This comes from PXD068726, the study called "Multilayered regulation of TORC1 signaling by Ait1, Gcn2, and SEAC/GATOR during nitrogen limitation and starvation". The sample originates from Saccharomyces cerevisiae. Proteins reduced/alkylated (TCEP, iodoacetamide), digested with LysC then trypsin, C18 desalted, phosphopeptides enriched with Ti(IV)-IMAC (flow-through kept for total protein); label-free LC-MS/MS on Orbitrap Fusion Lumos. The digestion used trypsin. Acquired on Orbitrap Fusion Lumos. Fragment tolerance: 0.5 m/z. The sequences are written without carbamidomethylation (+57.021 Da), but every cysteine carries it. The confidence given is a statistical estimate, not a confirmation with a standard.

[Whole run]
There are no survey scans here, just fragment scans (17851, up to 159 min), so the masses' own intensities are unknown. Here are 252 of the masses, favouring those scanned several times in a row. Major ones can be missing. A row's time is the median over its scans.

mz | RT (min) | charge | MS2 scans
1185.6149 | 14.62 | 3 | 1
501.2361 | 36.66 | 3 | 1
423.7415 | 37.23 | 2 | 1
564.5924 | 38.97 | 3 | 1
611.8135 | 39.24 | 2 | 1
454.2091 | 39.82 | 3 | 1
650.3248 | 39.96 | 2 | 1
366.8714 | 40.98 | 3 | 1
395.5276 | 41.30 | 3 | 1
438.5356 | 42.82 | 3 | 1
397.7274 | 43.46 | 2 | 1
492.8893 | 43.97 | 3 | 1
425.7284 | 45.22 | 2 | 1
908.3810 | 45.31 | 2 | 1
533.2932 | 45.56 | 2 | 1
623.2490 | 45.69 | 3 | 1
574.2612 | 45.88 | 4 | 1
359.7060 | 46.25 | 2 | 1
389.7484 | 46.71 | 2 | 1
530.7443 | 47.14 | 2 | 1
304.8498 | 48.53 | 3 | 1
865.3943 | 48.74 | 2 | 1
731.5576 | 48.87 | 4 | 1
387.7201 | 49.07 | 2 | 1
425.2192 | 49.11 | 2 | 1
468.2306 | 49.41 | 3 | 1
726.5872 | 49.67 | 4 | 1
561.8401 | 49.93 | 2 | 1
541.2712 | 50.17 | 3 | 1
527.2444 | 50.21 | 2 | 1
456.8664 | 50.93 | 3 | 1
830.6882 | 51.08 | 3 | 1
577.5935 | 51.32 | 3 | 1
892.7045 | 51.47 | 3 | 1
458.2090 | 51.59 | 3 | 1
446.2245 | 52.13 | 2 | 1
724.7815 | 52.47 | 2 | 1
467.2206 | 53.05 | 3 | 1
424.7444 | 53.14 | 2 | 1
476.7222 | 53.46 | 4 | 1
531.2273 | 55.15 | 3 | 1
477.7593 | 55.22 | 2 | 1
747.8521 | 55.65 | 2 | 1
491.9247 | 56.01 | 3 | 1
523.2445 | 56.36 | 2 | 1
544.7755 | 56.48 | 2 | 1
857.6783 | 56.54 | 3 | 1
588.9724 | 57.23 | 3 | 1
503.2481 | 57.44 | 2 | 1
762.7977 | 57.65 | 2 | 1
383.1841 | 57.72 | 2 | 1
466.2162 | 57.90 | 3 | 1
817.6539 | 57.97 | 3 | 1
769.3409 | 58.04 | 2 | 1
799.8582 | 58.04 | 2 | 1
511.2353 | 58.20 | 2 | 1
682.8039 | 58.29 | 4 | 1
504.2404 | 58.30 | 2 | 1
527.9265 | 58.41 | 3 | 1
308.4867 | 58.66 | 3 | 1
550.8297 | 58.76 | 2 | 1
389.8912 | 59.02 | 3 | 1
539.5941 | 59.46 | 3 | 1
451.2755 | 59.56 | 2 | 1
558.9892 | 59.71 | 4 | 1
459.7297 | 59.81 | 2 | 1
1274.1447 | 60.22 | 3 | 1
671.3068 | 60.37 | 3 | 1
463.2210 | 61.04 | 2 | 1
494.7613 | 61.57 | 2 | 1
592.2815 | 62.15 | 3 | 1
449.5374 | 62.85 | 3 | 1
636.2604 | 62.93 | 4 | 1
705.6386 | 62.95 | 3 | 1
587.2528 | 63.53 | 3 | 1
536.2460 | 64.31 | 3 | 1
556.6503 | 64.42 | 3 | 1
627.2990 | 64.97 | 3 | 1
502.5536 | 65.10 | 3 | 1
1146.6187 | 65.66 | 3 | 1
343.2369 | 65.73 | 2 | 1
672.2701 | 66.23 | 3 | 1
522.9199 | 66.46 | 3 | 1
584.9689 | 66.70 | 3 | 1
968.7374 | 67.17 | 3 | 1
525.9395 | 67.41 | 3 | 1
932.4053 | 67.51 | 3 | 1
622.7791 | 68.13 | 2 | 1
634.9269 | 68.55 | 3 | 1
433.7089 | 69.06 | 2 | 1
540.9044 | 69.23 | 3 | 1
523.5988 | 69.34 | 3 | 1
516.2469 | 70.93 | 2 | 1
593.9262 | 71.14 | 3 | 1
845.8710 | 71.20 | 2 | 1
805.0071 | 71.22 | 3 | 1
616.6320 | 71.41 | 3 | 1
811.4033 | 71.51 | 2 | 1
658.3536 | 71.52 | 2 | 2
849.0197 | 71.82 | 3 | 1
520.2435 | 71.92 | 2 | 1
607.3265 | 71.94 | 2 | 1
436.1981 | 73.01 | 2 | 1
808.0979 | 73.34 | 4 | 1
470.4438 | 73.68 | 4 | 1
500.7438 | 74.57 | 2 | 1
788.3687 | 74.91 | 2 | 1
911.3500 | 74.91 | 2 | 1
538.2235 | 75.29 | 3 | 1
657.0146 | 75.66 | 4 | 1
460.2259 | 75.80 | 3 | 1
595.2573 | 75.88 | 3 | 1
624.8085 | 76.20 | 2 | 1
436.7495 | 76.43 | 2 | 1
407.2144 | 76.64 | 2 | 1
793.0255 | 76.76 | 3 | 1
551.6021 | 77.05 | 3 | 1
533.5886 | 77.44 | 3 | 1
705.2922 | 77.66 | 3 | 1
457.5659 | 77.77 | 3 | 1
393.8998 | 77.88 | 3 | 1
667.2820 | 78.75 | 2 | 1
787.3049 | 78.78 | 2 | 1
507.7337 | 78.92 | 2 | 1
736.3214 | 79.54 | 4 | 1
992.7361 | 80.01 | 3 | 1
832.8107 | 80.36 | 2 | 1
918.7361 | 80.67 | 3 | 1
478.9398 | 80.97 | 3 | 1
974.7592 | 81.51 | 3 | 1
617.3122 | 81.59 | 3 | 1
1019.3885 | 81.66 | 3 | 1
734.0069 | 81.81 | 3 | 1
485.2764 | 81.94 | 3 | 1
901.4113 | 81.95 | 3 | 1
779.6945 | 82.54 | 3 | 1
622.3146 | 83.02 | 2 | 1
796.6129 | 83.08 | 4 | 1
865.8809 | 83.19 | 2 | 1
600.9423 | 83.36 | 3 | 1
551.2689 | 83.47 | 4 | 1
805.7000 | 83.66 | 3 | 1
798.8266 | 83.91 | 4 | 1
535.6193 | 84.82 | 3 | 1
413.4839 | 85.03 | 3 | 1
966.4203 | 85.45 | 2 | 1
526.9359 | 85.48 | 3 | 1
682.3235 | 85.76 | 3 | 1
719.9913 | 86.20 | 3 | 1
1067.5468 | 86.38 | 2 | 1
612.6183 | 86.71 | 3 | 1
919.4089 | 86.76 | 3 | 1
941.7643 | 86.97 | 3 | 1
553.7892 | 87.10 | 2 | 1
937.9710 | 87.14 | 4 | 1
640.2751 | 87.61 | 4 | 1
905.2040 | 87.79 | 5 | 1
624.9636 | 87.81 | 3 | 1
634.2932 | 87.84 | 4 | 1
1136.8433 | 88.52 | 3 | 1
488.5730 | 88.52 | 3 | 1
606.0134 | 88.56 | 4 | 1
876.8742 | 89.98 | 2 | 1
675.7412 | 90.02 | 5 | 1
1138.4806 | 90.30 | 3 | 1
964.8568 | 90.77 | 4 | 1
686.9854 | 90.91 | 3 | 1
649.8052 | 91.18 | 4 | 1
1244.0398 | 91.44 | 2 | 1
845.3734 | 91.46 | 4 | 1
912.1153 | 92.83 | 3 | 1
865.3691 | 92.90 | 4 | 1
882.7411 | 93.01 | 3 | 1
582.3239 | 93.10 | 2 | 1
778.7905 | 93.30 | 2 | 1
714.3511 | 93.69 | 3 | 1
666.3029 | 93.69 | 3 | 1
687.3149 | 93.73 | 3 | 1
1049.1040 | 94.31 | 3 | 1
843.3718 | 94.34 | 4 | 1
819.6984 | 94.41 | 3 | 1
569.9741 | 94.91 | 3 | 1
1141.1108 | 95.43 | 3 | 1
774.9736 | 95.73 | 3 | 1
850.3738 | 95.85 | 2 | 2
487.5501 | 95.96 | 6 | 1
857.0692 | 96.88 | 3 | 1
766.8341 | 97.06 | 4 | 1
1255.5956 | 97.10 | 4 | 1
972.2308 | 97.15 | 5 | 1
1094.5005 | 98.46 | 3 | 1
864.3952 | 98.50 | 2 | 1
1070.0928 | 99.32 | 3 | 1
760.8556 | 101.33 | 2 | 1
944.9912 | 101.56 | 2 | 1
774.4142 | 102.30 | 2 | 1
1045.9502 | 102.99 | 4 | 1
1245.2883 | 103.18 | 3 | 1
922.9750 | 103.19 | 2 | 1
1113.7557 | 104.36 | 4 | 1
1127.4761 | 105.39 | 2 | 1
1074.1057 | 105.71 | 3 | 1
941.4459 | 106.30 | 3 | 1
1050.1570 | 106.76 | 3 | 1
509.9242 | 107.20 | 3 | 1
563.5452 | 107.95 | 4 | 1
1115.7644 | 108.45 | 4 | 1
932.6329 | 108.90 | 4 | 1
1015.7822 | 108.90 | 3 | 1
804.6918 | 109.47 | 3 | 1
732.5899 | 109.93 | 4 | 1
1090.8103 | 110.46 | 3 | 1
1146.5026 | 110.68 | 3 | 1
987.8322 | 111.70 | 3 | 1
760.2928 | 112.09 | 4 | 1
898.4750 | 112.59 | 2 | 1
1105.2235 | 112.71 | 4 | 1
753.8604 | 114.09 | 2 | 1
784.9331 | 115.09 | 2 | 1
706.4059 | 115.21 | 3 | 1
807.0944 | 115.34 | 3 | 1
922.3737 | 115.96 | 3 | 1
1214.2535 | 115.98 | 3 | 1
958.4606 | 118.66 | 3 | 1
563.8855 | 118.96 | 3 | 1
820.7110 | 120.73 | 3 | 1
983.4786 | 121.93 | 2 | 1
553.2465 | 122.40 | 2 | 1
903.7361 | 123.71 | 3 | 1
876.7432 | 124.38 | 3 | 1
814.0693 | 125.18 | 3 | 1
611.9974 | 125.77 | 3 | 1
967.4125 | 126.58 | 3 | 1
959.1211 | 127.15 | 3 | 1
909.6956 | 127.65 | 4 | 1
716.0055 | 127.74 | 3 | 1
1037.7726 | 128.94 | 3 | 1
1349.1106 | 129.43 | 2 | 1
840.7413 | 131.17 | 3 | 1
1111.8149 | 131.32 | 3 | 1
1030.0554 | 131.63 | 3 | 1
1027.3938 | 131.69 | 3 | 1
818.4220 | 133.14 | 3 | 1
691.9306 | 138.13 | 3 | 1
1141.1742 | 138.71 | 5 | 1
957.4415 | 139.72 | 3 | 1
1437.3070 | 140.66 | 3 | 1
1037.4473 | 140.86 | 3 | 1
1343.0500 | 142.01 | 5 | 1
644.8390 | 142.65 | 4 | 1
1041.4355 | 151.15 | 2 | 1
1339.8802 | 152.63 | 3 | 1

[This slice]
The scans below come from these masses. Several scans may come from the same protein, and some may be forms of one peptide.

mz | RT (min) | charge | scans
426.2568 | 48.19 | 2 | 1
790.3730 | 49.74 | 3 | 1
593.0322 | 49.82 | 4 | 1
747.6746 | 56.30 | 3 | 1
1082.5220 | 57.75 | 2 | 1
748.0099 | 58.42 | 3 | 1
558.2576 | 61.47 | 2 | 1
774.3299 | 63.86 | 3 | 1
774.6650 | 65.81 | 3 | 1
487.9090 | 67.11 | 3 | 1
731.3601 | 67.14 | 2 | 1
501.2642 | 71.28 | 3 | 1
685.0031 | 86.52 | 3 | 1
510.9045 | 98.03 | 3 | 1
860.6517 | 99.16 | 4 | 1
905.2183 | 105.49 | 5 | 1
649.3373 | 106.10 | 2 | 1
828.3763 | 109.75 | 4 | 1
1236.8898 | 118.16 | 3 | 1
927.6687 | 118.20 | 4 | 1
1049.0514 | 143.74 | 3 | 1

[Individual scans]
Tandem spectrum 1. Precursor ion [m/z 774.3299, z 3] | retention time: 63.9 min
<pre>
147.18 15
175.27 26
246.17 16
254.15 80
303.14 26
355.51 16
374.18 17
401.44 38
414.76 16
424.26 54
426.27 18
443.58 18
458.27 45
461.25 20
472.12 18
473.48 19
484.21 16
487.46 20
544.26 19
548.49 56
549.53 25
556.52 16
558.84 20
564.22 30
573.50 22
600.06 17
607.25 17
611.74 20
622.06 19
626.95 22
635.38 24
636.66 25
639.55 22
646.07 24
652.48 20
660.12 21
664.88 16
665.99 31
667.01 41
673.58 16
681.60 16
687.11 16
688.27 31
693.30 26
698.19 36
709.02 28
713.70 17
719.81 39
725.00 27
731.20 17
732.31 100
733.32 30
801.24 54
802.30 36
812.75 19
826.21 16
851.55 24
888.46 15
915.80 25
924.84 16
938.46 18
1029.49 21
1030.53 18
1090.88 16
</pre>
Peptide matches:
1. RPTS[Phospho]PS[Phospho]ISGSGSGGNSPSSSAGAR | 40%
2. RPTS[Phospho]PSISGSGSGGNS[Phospho]PSSSAGAR | 35%
Positional isomers that this scan does not fully resolve.
Ions assigned, taking the likeliest candidate: 175.27 y1; 246.17 y2; 254.15 b2; 303.14 y3; 374.18 y4; 401.44 b7-H3PO4++; 424.26 b4-H3PO4; 461.25 y5; 473.48 b9-H3PO4++; 548.49 y6; 549.53 y6 13C; 635.38 y7; 646.07 b14-H3PO4++; 665.99 b13++; 688.27 b6-H3PO4; 732.31 y8; 733.32 y8 13C; 888.46 b8-H3PO4; 1029.49 b22-H2O++ or y12-H2O

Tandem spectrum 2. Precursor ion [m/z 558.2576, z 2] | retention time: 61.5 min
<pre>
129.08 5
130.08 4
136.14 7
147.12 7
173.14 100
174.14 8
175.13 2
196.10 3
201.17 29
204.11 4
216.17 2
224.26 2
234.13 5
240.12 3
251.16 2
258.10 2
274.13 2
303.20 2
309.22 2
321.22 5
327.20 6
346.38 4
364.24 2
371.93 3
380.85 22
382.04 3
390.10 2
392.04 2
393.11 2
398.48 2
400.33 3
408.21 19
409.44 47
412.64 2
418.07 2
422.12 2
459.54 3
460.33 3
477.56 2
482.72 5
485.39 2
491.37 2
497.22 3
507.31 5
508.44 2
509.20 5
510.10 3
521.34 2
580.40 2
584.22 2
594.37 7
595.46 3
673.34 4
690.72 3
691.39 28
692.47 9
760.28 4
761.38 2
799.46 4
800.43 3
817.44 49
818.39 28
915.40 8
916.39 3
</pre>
Peptide matches:
1. SLGS[Phospho]PSVSSSK | 99%
Ions assigned: 147.12 y1; 173.14 a2; 201.17 b2; 216.17 y2-H2O; 234.13 y2; 240.12 b3-H2O; 258.10 b3; 303.20 y3-H2O; 321.22 y3; 327.20 b4-H3PO4; 380.85 y8-H3PO4++; 408.21 y4; 409.44 y9-H3PO4++; 507.31 y5; 508.44 y5 13C; 594.37 y6; 595.46 y6 13C; 673.34 y7-H2O; 691.39 y7; 692.47 y7 13C; 817.44 y9-H3PO4; 818.39 y9-H3PO4 13C; 915.40 y9; 916.39 y9 13C

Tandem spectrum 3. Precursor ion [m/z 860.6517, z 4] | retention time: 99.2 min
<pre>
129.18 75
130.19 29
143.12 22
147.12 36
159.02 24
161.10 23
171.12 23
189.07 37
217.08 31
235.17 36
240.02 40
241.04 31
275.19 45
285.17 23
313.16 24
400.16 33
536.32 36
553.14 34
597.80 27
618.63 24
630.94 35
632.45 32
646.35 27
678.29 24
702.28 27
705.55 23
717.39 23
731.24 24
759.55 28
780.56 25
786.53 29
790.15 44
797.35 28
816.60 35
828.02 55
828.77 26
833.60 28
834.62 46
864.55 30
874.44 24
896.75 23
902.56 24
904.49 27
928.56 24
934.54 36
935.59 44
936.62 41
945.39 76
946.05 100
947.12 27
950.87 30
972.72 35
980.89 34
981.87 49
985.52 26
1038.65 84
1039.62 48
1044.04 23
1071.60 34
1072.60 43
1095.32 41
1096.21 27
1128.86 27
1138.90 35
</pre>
Peptide matches:
1. STSTNDFS[Phospho]ENSLDAPHDQEVIHTSNPFLKK selected as M+1 | 45%
2. STST[Phospho]NDFSENSLDAPHDQEVIHTSNPFLKK selected as M+1 | 35%
3. STSTNDFSENS[Phospho]LDAPHDQEVIHTSNPFLKK selected as M+1 | 10%
Positional isomers that this scan does not fully resolve.
Ions assigned, taking the likeliest candidate: 129.18 y1-H2O; 147.12 y1; 161.10 a2; 171.12 b2-H2O; 189.07 b2; 275.19 y2; 536.32 y9++; 630.94 y16+++; 632.45 y5; 759.55 y20+++; 833.60 y7; 934.54 y8; 945.39 y16++ or y24+++; 980.89 y17++; 1038.65 y18++; 1071.60 y9; 1095.32 y19++; 1138.90 y20++

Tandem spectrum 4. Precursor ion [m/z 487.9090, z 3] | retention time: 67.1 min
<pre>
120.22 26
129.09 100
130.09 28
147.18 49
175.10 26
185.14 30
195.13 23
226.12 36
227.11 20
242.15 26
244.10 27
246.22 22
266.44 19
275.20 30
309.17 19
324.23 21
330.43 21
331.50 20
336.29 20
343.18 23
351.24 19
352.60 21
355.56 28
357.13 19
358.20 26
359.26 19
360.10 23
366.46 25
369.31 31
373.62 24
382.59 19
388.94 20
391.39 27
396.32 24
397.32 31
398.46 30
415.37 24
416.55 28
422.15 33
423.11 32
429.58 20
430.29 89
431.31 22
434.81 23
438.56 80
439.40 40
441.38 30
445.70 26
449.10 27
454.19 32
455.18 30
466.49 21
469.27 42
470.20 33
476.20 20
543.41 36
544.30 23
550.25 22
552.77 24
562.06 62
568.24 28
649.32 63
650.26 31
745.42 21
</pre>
Peptide matches:
1. TGT[Phospho]PQTFSSSIKK | 75%
2. T[Phospho]GTPQTFSSSIKK | 20%
Positional isomers that this scan does not fully resolve.
Ions assigned, taking the likeliest candidate: 120.22 Imm-F; 129.09 y1-H2O; 147.18 y1; 242.15 b3-H3PO4; 275.20 y2; 358.20 b7-H3PO4++; 562.06 y10++; 568.24 b6-H3PO4; 649.32 y6; 650.26 y6 13C

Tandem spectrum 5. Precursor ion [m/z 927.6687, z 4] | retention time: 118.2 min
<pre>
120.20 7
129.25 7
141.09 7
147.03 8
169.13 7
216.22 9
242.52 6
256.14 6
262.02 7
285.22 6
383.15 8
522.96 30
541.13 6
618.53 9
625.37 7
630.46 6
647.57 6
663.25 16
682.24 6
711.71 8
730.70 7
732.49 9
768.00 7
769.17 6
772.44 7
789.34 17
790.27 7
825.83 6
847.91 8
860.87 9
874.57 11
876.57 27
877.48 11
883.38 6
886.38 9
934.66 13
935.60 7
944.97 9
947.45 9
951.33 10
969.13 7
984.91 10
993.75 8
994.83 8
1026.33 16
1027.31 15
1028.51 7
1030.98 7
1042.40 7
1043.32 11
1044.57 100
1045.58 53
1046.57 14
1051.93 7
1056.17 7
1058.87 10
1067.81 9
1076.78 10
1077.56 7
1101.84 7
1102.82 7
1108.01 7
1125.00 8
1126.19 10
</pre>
Peptide matches:
1. TNS[Phospho]PPTT[Phospho]PSKDECGPGTTNFITSIPASGPTNTATK | 40%
2. TNS[Phospho]PPTTPS[Phospho]KDECGPGTTNFITSIPASGPTNTATK | 15%
3. TNS[Phospho]PPT[Phospho]TPSKDECGPGTTNFITSIPASGPTNTATK | 10%
4. TNS[Phospho]PPTTPSKDECGPGT[Phospho]TNFITSIPASGPTNTATK | 5%
Positional isomers that this scan does not fully resolve.
Ions assigned, taking the likeliest candidate: 120.20 Imm-F; 147.03 y1; 216.22 b2; 285.22 b3-H3PO4; 383.15 b3; 522.96 y11++; 732.49 y7; 768.00 b14-H3PO4++; 772.44 y8-NH3; 789.34 y8; 790.27 y8 13C; 860.87 y17++; 876.57 y9; 877.48 y9 13C; 947.45 y10; 994.83 b18++; 1026.33 b9-NH3; 1043.32 b9; 1044.57 y11; 1045.58 y11 13C; 1051.93 b19++

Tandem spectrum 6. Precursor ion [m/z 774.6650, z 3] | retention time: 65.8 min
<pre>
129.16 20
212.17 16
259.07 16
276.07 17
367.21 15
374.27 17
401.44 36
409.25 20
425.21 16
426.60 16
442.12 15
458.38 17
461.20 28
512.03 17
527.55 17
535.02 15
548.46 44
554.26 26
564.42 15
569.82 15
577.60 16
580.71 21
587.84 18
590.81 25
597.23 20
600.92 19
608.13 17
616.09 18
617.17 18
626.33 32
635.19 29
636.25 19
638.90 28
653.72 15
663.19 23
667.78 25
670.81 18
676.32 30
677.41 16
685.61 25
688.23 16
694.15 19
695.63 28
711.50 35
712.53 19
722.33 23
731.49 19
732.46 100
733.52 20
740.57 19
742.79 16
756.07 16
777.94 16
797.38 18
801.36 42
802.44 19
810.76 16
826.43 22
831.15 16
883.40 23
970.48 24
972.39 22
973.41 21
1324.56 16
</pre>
Peptide matches:
1. RPTSPSISGSGS[Phospho]GGNS[Phospho]PSSSAGAR selected as M+1 | 75%
2. RPTSPSISGS[Phospho]GSGGNS[Phospho]PSSSAGAR selected as M+1 | 20%
Positional isomers that this scan does not fully resolve.
Ions assigned, taking the likeliest candidate: 129.16 a1; 374.27 y4; 401.44 y9-H3PO4++; 425.21 b4-NH3; 442.12 b9++ or b4; 458.38 y10-H3PO4++; 461.20 y5; 548.46 y6; 564.42 y12++; 626.33 b6 or b13++; 635.19 y7; 638.90 y13-H2O++; 670.81 y15-H3PO4++; 676.32 y14++; 722.33 b7-NH3; 732.46 y8; 733.52 y8 13C; 742.79 y17-H3PO4++; 801.36 y9-H3PO4; 802.44 y9-H3PO4 13C; 826.43 b8; 883.40 b9; 970.48 b10; 972.39 y11-H3PO4

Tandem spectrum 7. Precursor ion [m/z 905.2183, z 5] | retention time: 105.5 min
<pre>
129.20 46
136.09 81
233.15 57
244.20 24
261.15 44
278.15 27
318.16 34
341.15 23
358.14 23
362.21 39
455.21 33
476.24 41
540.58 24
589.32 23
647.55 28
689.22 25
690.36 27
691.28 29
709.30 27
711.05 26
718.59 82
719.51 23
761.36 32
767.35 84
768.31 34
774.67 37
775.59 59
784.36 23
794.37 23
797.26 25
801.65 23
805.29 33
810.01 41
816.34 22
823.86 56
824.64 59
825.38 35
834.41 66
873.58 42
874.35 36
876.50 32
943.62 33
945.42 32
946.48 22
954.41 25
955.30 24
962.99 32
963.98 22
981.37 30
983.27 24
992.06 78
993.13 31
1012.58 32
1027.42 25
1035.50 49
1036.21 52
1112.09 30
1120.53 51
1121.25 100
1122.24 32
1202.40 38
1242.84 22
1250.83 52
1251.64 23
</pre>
Peptide matches:
1. SNS[Phospho]MASHHFPNENIVYNPYGISPNHARPDTAFADTLNTNK | 50%
2. S[Phospho]NSMASHHFPNENIVYNPYGISPNHARPDTAFADTLNTNK | 35%
3. SNSMAS[Phospho]HHFPNENIVYNPYGISPNHARPDTAFADTLNTNK | 10%
Positional isomers that this scan does not fully resolve.
Ions assigned, taking the likeliest candidate: 129.20 y1-H2O; 136.09 Imm-Y; 244.20 y2-NH3; 261.15 y2; 341.15 a3; 362.21 y3; 476.24 y4; 540.58 b9++; 589.32 y5; 690.36 y6; 767.35 b13++; 805.29 y7; 823.86 b14++; 824.64 b15-H3PO4++; 834.41 y23+++ or b8-H3PO4; 873.58 b15++; 876.50 y8; 943.62 y17++; 962.99 b17-H3PO4++; 981.37 b9-H3PO4; 1035.50 y28+++ or y19++; 1120.53 y21++; 1202.40 y22++; 1250.83 y23++

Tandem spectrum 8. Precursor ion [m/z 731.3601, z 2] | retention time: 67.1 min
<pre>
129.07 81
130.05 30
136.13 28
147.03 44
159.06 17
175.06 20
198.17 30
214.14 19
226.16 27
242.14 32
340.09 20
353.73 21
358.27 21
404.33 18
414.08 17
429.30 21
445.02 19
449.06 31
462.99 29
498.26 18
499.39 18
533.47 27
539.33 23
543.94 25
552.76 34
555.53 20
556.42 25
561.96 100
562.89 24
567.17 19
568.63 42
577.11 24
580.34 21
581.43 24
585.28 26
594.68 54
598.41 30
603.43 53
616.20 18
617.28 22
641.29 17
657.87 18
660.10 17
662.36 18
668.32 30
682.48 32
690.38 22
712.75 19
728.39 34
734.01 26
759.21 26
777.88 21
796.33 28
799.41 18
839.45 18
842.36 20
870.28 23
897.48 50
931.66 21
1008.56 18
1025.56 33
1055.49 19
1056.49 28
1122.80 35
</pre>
Peptide matches:
1. TGT[Phospho]PQTFSSSIKK | 95%
Ions assigned: 129.07 y1-H2O; 147.03 y1; 159.06 b2; 242.14 b3-H3PO4; 340.09 b3; 449.06 y8++; 561.96 y10++; 603.43 y11-H3PO4++; 682.48 precursor-H3PO4++; 796.33 y7; 897.48 y8; 1008.56 y9-NH3; 1025.56 y9; 1056.49 b10-H2O; 1122.80 y10

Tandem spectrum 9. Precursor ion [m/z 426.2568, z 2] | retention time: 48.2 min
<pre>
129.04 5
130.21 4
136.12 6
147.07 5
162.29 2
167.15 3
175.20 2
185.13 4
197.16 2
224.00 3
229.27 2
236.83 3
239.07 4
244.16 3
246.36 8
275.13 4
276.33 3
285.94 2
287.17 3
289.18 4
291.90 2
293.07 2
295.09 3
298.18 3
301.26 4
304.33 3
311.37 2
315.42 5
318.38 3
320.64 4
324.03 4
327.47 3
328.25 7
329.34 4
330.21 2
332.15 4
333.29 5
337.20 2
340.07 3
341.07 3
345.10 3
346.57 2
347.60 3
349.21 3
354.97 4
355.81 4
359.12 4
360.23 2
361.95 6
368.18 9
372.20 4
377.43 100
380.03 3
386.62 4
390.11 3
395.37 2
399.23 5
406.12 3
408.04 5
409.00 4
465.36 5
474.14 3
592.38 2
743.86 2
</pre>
Peptide matches:
1. TFQLSKK | 30%
Ions assigned: 147.07 y1; 275.13 y2; 349.21 a3; 359.12 b3-H2O; 377.43 b3

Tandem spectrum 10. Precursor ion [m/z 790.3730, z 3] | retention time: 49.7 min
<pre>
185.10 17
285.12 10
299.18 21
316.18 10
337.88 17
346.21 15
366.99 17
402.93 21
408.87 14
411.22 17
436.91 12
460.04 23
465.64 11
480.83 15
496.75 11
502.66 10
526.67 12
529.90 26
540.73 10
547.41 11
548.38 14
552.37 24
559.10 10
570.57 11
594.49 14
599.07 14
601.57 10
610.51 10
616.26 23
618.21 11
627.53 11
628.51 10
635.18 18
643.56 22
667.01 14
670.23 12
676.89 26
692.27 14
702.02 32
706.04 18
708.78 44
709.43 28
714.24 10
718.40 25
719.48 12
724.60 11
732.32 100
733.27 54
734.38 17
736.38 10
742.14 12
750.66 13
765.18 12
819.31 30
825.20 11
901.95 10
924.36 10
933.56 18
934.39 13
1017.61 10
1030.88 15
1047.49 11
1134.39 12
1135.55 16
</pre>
Peptide matches:
1. KRPTS[Phospho]PSISGSGSGGNSPSSSAGAR | 35%
2. KRPTSPS[Phospho]ISGSGSGGNSPSSSAGAR | 15%
3. KRPTSPSIS[Phospho]GSGSGGNSPSSSAGAR | 15%
4. KRPTSPSISGS[Phospho]GSGGNSPSSSAGAR | 10%
Positional isomers that this scan does not fully resolve.
Ions assigned, taking the likeliest candidate: 285.12 b2 or y3-H2O; 540.73 b11-H3PO4++ or b17-H2O+++; 548.38 y6; 552.37 b5-H3PO4; 618.21 b12++ or y7-NH3; 635.18 y7; 708.78 b23+++; 732.32 y8; 733.27 y8 13C; 736.38 b7-H3PO4; 819.31 y9 or b17++; 933.56 y10; 934.39 y10 13C; 1047.49 y12; 1134.39 y13

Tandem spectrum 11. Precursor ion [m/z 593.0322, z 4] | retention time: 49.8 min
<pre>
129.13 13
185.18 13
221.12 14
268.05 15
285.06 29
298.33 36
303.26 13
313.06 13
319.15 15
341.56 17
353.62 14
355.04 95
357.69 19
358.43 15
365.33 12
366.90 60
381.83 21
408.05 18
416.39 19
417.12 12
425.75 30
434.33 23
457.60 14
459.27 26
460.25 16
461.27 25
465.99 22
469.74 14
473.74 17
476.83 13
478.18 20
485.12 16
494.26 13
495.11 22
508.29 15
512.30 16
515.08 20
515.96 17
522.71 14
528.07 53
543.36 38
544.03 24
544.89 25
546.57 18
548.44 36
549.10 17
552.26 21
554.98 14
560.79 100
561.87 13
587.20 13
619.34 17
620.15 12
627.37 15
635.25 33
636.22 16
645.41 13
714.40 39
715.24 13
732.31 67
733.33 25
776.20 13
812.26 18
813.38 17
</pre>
Peptide matches:
1. KRPTSPSISGSGSGGNS[Phospho]PSSSAGAR | 45%
2. KRPTS[Phospho]PSISGSGSGGNSPSSSAGAR | 15%
3. KRPTSPSISGSGS[Phospho]GGNSPSSSAGAR | 10%
4. KRPTSPSIS[Phospho]GSGSGGNSPSSSAGAR | 5%
Positional isomers that this scan does not fully resolve.
Ions assigned, taking the likeliest candidate: 285.06 b2 or y3-H2O; 303.26 y3; 366.90 y8++; 461.27 y5; 548.44 y6; 552.26 b5-H2O; 635.25 y7; 732.31 y8; 733.33 y8 13C

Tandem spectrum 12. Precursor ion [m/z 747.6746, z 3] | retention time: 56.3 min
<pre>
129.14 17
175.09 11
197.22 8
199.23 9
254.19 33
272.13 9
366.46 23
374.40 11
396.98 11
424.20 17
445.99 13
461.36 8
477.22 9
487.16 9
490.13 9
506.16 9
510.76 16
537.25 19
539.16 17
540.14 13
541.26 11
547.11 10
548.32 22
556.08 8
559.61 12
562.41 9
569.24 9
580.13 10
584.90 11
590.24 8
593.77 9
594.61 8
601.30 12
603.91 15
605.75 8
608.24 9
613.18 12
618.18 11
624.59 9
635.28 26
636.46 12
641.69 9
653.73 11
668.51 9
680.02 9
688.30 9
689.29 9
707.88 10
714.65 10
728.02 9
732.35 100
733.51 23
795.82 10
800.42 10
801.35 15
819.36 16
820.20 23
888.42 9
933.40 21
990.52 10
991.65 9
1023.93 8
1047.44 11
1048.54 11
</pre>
Peptide matches:
1. RPTS[Phospho]PSISGSGSGGNSPSSSAGAR | 70%
2. RPT[Phospho]SPSISGSGSGGNSPSSSAGAR | 15%
3. RPTSPS[Phospho]ISGSGSGGNSPSSSAGAR | 10%
Positional isomers that this scan does not fully resolve.
Ions assigned, taking the likeliest candidate: 129.14 a1; 175.09 y1; 254.19 b2; 424.20 b4-H3PO4; 461.36 y5; 548.32 y6; 605.75 b14-H3PO4++; 608.24 b6-H3PO4; 635.28 y7; 636.46 y7 13C; 668.51 y16++; 688.30 b6-H2O; 689.29 b6-NH3; 732.35 y8; 733.51 y8 13C; 801.35 b7-H2O or y9-H2O; 819.36 y9 or b7; 888.42 b8-H2O; 933.40 y10; 990.52 y11; 1047.44 y12

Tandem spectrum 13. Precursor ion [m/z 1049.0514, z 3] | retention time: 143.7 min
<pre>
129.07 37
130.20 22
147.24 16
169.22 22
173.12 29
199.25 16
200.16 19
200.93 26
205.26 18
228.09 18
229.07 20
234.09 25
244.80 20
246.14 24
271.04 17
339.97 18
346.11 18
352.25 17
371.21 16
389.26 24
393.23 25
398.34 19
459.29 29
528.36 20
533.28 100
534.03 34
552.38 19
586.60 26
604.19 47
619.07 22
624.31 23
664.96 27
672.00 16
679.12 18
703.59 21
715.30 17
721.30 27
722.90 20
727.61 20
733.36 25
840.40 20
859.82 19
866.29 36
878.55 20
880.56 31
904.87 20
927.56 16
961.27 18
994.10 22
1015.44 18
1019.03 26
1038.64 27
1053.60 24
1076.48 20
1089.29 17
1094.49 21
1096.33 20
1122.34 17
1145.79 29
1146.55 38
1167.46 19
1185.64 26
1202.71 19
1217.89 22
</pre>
Peptide matches:
1. SLDT[Phospho]EDDFDDCNS[Phospho]M[Oxidation]TETLFEAPSDSK | 20%
2. SLDT[Phospho]EDDFDDCNSM[Oxidation]T[Phospho]ETLFEAPSDSK | 20%
3. SLDTEDDFDDCNS[Phospho]M[Oxidation]T[Phospho]ETLFEAPSDSK | 15%
4. S[Phospho]LDTEDDFDDCNS[Phospho]M[Oxidation]TETLFEAPSDSK | 10%
Positional isomers that this scan does not fully resolve.
Ions assigned, taking the likeliest candidate: 129.07 y1-H2O; 147.24 y1; 173.12 a2; 200.93 b2; 234.09 y2; 528.36 b5-H3PO4; 533.28 y5; 604.19 y6; 715.30 y7-H2O; 733.36 y7; 880.56 y8; 1094.49 y10; 1145.79 y19++

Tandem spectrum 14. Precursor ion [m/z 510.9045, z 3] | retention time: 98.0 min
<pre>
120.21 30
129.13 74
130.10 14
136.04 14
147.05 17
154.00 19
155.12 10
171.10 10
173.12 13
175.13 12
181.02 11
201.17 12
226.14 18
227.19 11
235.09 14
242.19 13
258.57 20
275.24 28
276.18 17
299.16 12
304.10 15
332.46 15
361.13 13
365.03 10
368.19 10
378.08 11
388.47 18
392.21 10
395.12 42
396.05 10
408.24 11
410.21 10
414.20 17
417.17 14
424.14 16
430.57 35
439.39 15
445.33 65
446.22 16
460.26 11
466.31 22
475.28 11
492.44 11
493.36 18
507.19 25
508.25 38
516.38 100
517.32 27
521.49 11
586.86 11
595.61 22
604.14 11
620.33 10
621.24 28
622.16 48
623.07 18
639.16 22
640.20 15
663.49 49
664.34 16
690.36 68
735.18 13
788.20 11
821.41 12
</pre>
Peptide matches:
1. ENGS[Phospho]GDDLFAGLKK | 99%
Ions assigned: 120.21 Imm-F; 129.13 y1-H2O; 147.05 y1; 226.14 b2-H2O; 275.24 y2; 378.08 b7++; 445.33 y4; 507.19 b5-H2O; 508.25 b9++; 516.38 y5; 517.32 y5 13C; 622.16 b6-H2O; 623.07 b6-H2O 13C; 663.49 y6; 664.34 y6 13C

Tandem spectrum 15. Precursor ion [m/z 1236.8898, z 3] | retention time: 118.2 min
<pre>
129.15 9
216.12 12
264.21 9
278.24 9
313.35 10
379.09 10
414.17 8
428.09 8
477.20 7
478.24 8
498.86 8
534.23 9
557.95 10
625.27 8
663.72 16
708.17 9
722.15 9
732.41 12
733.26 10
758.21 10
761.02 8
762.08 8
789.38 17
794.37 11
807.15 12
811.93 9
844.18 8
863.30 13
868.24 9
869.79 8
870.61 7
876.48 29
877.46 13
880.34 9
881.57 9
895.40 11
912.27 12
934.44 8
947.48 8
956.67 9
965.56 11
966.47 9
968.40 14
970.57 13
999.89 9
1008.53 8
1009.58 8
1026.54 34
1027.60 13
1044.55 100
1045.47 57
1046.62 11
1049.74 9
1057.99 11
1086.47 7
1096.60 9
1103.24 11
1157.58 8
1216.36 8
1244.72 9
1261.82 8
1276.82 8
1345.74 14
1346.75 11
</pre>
Peptide matches:
1. TNS[Phospho]PPTT[Phospho]PSKDECGPGTTNFITSIPASGPTNTATK selected as M+1 | 30%
2. TNS[Phospho]PPT[Phospho]TPSKDECGPGTTNFITSIPASGPTNTATK selected as M+1 | 15%
3. TNS[Phospho]PPTTPSKDECGPGT[Phospho]TNFITSIPASGPTNTATK selected as M+1 | 10%
4. TNS[Phospho]PPTTPS[Phospho]KDECGPGTTNFITSIPASGPTNTATK selected as M+1 | 5%
Positional isomers that this scan does not fully resolve.
Ions assigned, taking the likeliest candidate: 129.15 y1-H2O; 216.12 b2; 534.23 y5; 732.41 y7; 789.38 y8; 876.48 y9; 877.46 y9 13C; 895.40 b17-H3PO4++; 947.48 y10; 1026.54 y11-H2O; 1027.60 y11-H2O 13C; 1044.55 y11; 1045.47 y11 13C; 1157.58 y12; 1244.72 y13; 1345.74 y14; 1346.75 y14 13C

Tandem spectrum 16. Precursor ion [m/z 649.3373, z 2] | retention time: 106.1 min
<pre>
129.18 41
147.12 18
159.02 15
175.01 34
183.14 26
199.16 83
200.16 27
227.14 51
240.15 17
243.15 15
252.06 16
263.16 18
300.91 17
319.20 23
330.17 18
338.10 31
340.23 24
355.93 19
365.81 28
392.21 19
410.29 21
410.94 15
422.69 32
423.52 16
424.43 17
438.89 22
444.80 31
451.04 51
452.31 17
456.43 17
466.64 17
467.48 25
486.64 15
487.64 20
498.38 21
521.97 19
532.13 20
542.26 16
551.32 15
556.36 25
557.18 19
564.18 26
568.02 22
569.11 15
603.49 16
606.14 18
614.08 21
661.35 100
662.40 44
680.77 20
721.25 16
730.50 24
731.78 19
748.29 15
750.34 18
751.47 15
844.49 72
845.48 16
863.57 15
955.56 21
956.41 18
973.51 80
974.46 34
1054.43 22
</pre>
Peptide matches:
1. ILENS[Phospho]PILYR | 99%
Ions assigned: 175.01 y1; 199.16 a2; 227.14 b2; 338.10 y2; 365.81 y6-H3PO4++; 422.69 y7-H3PO4++; 451.04 y3; 564.18 y4; 661.35 y5; 662.40 y5 13C; 844.49 y7-H3PO4; 845.48 y7-H3PO4 13C; 973.51 y8-H3PO4; 974.46 y8-H3PO4 13C; 1054.43 y8-NH3

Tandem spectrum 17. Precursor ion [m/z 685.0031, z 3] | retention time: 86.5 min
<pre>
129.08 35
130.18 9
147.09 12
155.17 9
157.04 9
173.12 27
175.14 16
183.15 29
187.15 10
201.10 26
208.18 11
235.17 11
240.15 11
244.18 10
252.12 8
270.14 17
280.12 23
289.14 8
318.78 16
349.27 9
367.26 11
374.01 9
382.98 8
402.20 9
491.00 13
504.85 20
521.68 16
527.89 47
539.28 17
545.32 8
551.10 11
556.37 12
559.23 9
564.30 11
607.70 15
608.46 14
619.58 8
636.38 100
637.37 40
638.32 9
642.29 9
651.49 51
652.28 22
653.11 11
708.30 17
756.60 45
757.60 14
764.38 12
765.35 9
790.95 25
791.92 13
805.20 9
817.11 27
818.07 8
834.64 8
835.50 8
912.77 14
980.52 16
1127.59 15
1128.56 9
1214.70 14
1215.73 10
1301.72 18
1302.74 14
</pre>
Peptide matches:
1. LSSSS[Phospho]PLSSFSEKPHLNR | 90%
Ions assigned: 173.12 a2; 175.14 y1; 183.15 b2-H2O; 201.10 b2; 270.14 b3-H2O or y4++; 289.14 y2; 318.78 y5++; 382.98 y6++; 402.20 y3; 491.00 y8++; 504.85 y13+++; 539.28 y4; 564.30 y9++; 607.70 y10++; 636.38 y5; 637.37 y5 13C; 651.49 y11++; 756.60 y13++; 764.38 y6; 790.95 y14-H3PO4++; 980.52 y8; 1127.59 y9; 1128.56 y9 13C; 1214.70 y10; 1215.73 y10 13C; 1301.72 y11; 1302.74 y11 13C

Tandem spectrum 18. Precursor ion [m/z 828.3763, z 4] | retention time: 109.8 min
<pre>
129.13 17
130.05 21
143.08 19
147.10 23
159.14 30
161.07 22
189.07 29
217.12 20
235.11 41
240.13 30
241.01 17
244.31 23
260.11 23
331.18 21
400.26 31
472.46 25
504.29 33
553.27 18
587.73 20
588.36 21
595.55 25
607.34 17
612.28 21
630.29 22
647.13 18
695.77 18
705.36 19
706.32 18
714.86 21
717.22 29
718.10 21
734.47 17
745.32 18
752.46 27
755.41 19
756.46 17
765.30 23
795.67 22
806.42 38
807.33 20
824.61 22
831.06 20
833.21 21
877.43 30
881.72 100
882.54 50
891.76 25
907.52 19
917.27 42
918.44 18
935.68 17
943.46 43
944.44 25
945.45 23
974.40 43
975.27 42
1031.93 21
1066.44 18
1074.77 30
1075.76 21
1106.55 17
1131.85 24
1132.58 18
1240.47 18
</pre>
Peptide matches:
1. STST[Phospho]NDFSENSLDAPHDQEVIHTSNPFLK | 45%
2. STSTNDFS[Phospho]ENSLDAPHDQEVIHTSNPFLK | 30%
3. STSTNDFSENS[Phospho]LDAPHDQEVIHTSNPFLK | 10%
4. STS[Phospho]TNDFSENSLDAPHDQEVIHTSNPFLK | 10%
Positional isomers that this scan does not fully resolve.
Ions assigned, taking the likeliest candidate: 130.05 y1-NH3; 147.10 y1; 161.07 a2; 189.07 b2; 260.11 y2; 472.46 y8++; 504.29 y4; 705.36 y6; 806.42 y7; 807.33 y7 13C; 833.21 b7; 881.72 y15++; 917.27 y16++; 943.46 y8; 944.44 y8 13C; 974.40 y17++; 1074.77 y19++; 1131.85 y20++

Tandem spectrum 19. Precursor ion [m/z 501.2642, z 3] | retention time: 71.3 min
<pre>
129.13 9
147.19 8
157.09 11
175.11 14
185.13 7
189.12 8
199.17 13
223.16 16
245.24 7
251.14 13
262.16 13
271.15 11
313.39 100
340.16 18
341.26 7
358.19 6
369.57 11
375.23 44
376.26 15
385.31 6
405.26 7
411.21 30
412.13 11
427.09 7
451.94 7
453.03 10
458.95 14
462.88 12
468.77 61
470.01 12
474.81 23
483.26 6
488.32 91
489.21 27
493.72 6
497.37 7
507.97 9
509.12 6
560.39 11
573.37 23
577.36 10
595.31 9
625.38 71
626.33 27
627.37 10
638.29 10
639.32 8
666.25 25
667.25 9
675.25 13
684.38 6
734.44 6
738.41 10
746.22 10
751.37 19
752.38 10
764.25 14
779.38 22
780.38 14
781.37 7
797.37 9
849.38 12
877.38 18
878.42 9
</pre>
Peptide matches:
1. RNS[Phospho]APSAIHIISR | 90%
2. RNSAPS[Phospho]AIHIISR | 10%
Positional isomers that this scan does not fully resolve.
Ions assigned, taking the likeliest candidate: 129.13 a1; 157.09 y1-H2O; 175.11 y1; 262.16 y2; 271.15 b2; 313.39 y5++; 340.16 b3-H3PO4; 358.19 y3-NH3; 375.23 y3; 376.26 y3 13C; 405.26 y7++; 411.21 b4-H3PO4; 412.13 b4-H3PO4 13C; 458.95 b9-H3PO4++; 468.77 precursor-H3PO4+++; 488.32 y4; 489.21 y4 13C; 497.37 y9++; 507.97 b9++; 595.31 b6-H3PO4; 625.38 y5; 626.33 y5 13C; 675.25 b6-H2O; 738.41 y6; 764.25 b7; 779.38 b8-H3PO4; 780.38 b8-H3PO4 13C; 877.38 b8; 878.42 b8 13C

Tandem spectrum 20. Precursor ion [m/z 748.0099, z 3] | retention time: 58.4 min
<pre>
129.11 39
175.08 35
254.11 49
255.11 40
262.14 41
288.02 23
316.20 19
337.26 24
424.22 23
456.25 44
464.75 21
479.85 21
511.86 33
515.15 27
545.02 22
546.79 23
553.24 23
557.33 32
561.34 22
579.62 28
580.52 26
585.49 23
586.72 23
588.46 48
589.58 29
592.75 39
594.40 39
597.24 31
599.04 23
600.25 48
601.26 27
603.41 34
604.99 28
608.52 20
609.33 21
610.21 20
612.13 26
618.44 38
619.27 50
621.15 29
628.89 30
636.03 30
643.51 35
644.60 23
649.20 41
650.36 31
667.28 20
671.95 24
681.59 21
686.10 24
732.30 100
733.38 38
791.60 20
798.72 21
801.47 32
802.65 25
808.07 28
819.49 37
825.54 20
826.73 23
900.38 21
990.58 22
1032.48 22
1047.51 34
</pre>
Peptide matches:
1. RPTS[Phospho]PSISGSGSGGNSPSSSAGAR selected as M+1 | 45%
2. RPT[Phospho]SPSISGSGSGGNSPSSSAGAR selected as M+1 | 15%
3. RPTSPS[Phospho]ISGSGSGGNSPSSSAGAR selected as M+1 | 10%
4. RPTSPSIS[Phospho]GSGSGGNSPSSSAGAR selected as M+1 | 5%
Positional isomers that this scan does not fully resolve.
Ions assigned, taking the likeliest candidate: 129.11 a1; 175.08 y1; 254.11 b2; 337.26 b3-H2O; 424.22 b4-H3PO4; 619.27 b5; 732.30 y8; 733.38 y8 13C; 798.72 b18-H3PO4++; 819.49 y9; 990.58 y11; 1032.48 b10-H2O; 1047.51 y12

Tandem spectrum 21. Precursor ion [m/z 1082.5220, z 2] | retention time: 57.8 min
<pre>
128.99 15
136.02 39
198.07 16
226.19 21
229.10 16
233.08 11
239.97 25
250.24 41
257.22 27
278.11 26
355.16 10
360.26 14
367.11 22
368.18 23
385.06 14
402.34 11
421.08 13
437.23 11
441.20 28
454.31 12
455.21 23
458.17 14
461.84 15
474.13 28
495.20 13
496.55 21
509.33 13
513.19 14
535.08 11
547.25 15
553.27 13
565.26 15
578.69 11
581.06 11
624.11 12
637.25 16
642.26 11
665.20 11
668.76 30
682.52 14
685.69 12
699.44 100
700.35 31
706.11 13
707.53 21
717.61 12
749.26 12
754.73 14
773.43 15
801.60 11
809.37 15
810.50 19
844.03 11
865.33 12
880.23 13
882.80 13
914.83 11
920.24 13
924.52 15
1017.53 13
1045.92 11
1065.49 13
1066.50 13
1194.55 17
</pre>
Peptide matches:
1. NYYQQQQQQQQPQNNVK | 90%
Ions assigned: 136.02 Imm-Y; 250.24 a2; 278.11 b2; 360.26 y3; 441.20 b3; 474.13 y4; 699.44 y6; 700.35 y6 13C; 809.37 y7-H2O; 810.50 y7-NH3; 1194.55 y10-NH3

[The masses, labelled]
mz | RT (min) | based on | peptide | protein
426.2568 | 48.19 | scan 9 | TFQLSKK (only a guess) | SKP2, if the peptide is right
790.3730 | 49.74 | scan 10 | KRPTS[Phospho]PSISGSGSGGNSPSSSAGAR (only a guess) | PTK2, if the peptide is right
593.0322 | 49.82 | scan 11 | KRPTSPSISGSGSGGNS[Phospho]PSSSAGAR (only a guess) | PTK2, if the peptide is right
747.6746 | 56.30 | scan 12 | RPTS[Phospho]PSISGSGSGGNSPSSSAGAR (site uncertain) | PTK2
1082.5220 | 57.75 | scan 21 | NYYQQQQQQQQPQNNVK | SWI4
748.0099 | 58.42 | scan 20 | RPTS[Phospho]PSISGSGSGGNSPSSSAGAR selected as M+1 (only a guess) | PTK2, if the peptide is right
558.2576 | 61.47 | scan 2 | SLGS[Phospho]PSVSSSK | PTK2
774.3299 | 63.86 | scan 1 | RPTS[Phospho]PS[Phospho]ISGSGSGGNSPSSSAGAR (only a guess) | PTK2, if the peptide is right
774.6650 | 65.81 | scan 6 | RPTSPSISGSGS[Phospho]GGNS[Phospho]PSSSAGAR selected as M+1 (site uncertain) | PTK2
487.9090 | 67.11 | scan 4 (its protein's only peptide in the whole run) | TGT[Phospho]PQTFSSSIKK (site uncertain) | SGF73 (rests on one peptide)
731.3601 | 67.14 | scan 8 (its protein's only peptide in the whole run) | TGT[Phospho]PQTFSSSIKK | SGF73 (rests on one peptide)
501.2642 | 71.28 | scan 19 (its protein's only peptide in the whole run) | RNS[Phospho]APSAIHIISR (site uncertain) | EMP65 (rests on one peptide)
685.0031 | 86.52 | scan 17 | LSSSS[Phospho]PLSSFSEKPHLNR | MSG5
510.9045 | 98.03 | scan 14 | ENGS[Phospho]GDDLFAGLKK | SUI3
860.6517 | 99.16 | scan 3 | STSTNDFS[Phospho]ENSLDAPHDQEVIHTSNPFLKK selected as M+1 (site uncertain) | PTK2
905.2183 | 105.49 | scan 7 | SNS[Phospho]MASHHFPNENIVYNPYGISPNHARPDTAFADTLNTNK (site uncertain) | PTK2
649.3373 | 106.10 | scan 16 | ILENS[Phospho]PILYR | SWI4
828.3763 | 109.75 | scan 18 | STST[Phospho]NDFSENSLDAPHDQEVIHTSNPFLK (site uncertain) | PTK2
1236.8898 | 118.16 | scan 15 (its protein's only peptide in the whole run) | TNS[Phospho]PPTT[Phospho]PSKDECGPGTTNFITSIPASGPTNTATK selected as M+1 (only a guess) | SGS1, if the peptide is right (rests on one peptide)
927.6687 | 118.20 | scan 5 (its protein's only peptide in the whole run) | TNS[Phospho]PPTT[Phospho]PSKDECGPGTTNFITSIPASGPTNTATK (only a guess) | SGS1, if the peptide is right (rests on one peptide)
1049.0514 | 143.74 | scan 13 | SLDT[Phospho]EDDFDDCNS[Phospho]M[Oxidation]TETLFEAPSDSK (only a guess) | SKP2, if the peptide is right

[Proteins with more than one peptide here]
- Scans 2, 3, 6, 7, 12 and 18: 5 peptides of Serine/threonine-protein kinase PTK2/STK2 (PTK2, P47116). These scans cover residues 54-77, 169-208, 585-614 and 781-791 of its 818 residues. Scans 1, 10, 11 and 20 may belong here too.
- Scans 16 and 21: 2 peptides of Regulatory protein SWI4 (SWI4, P25302). These scans cover residues 713-729 and 802-811 of its 1093 residues.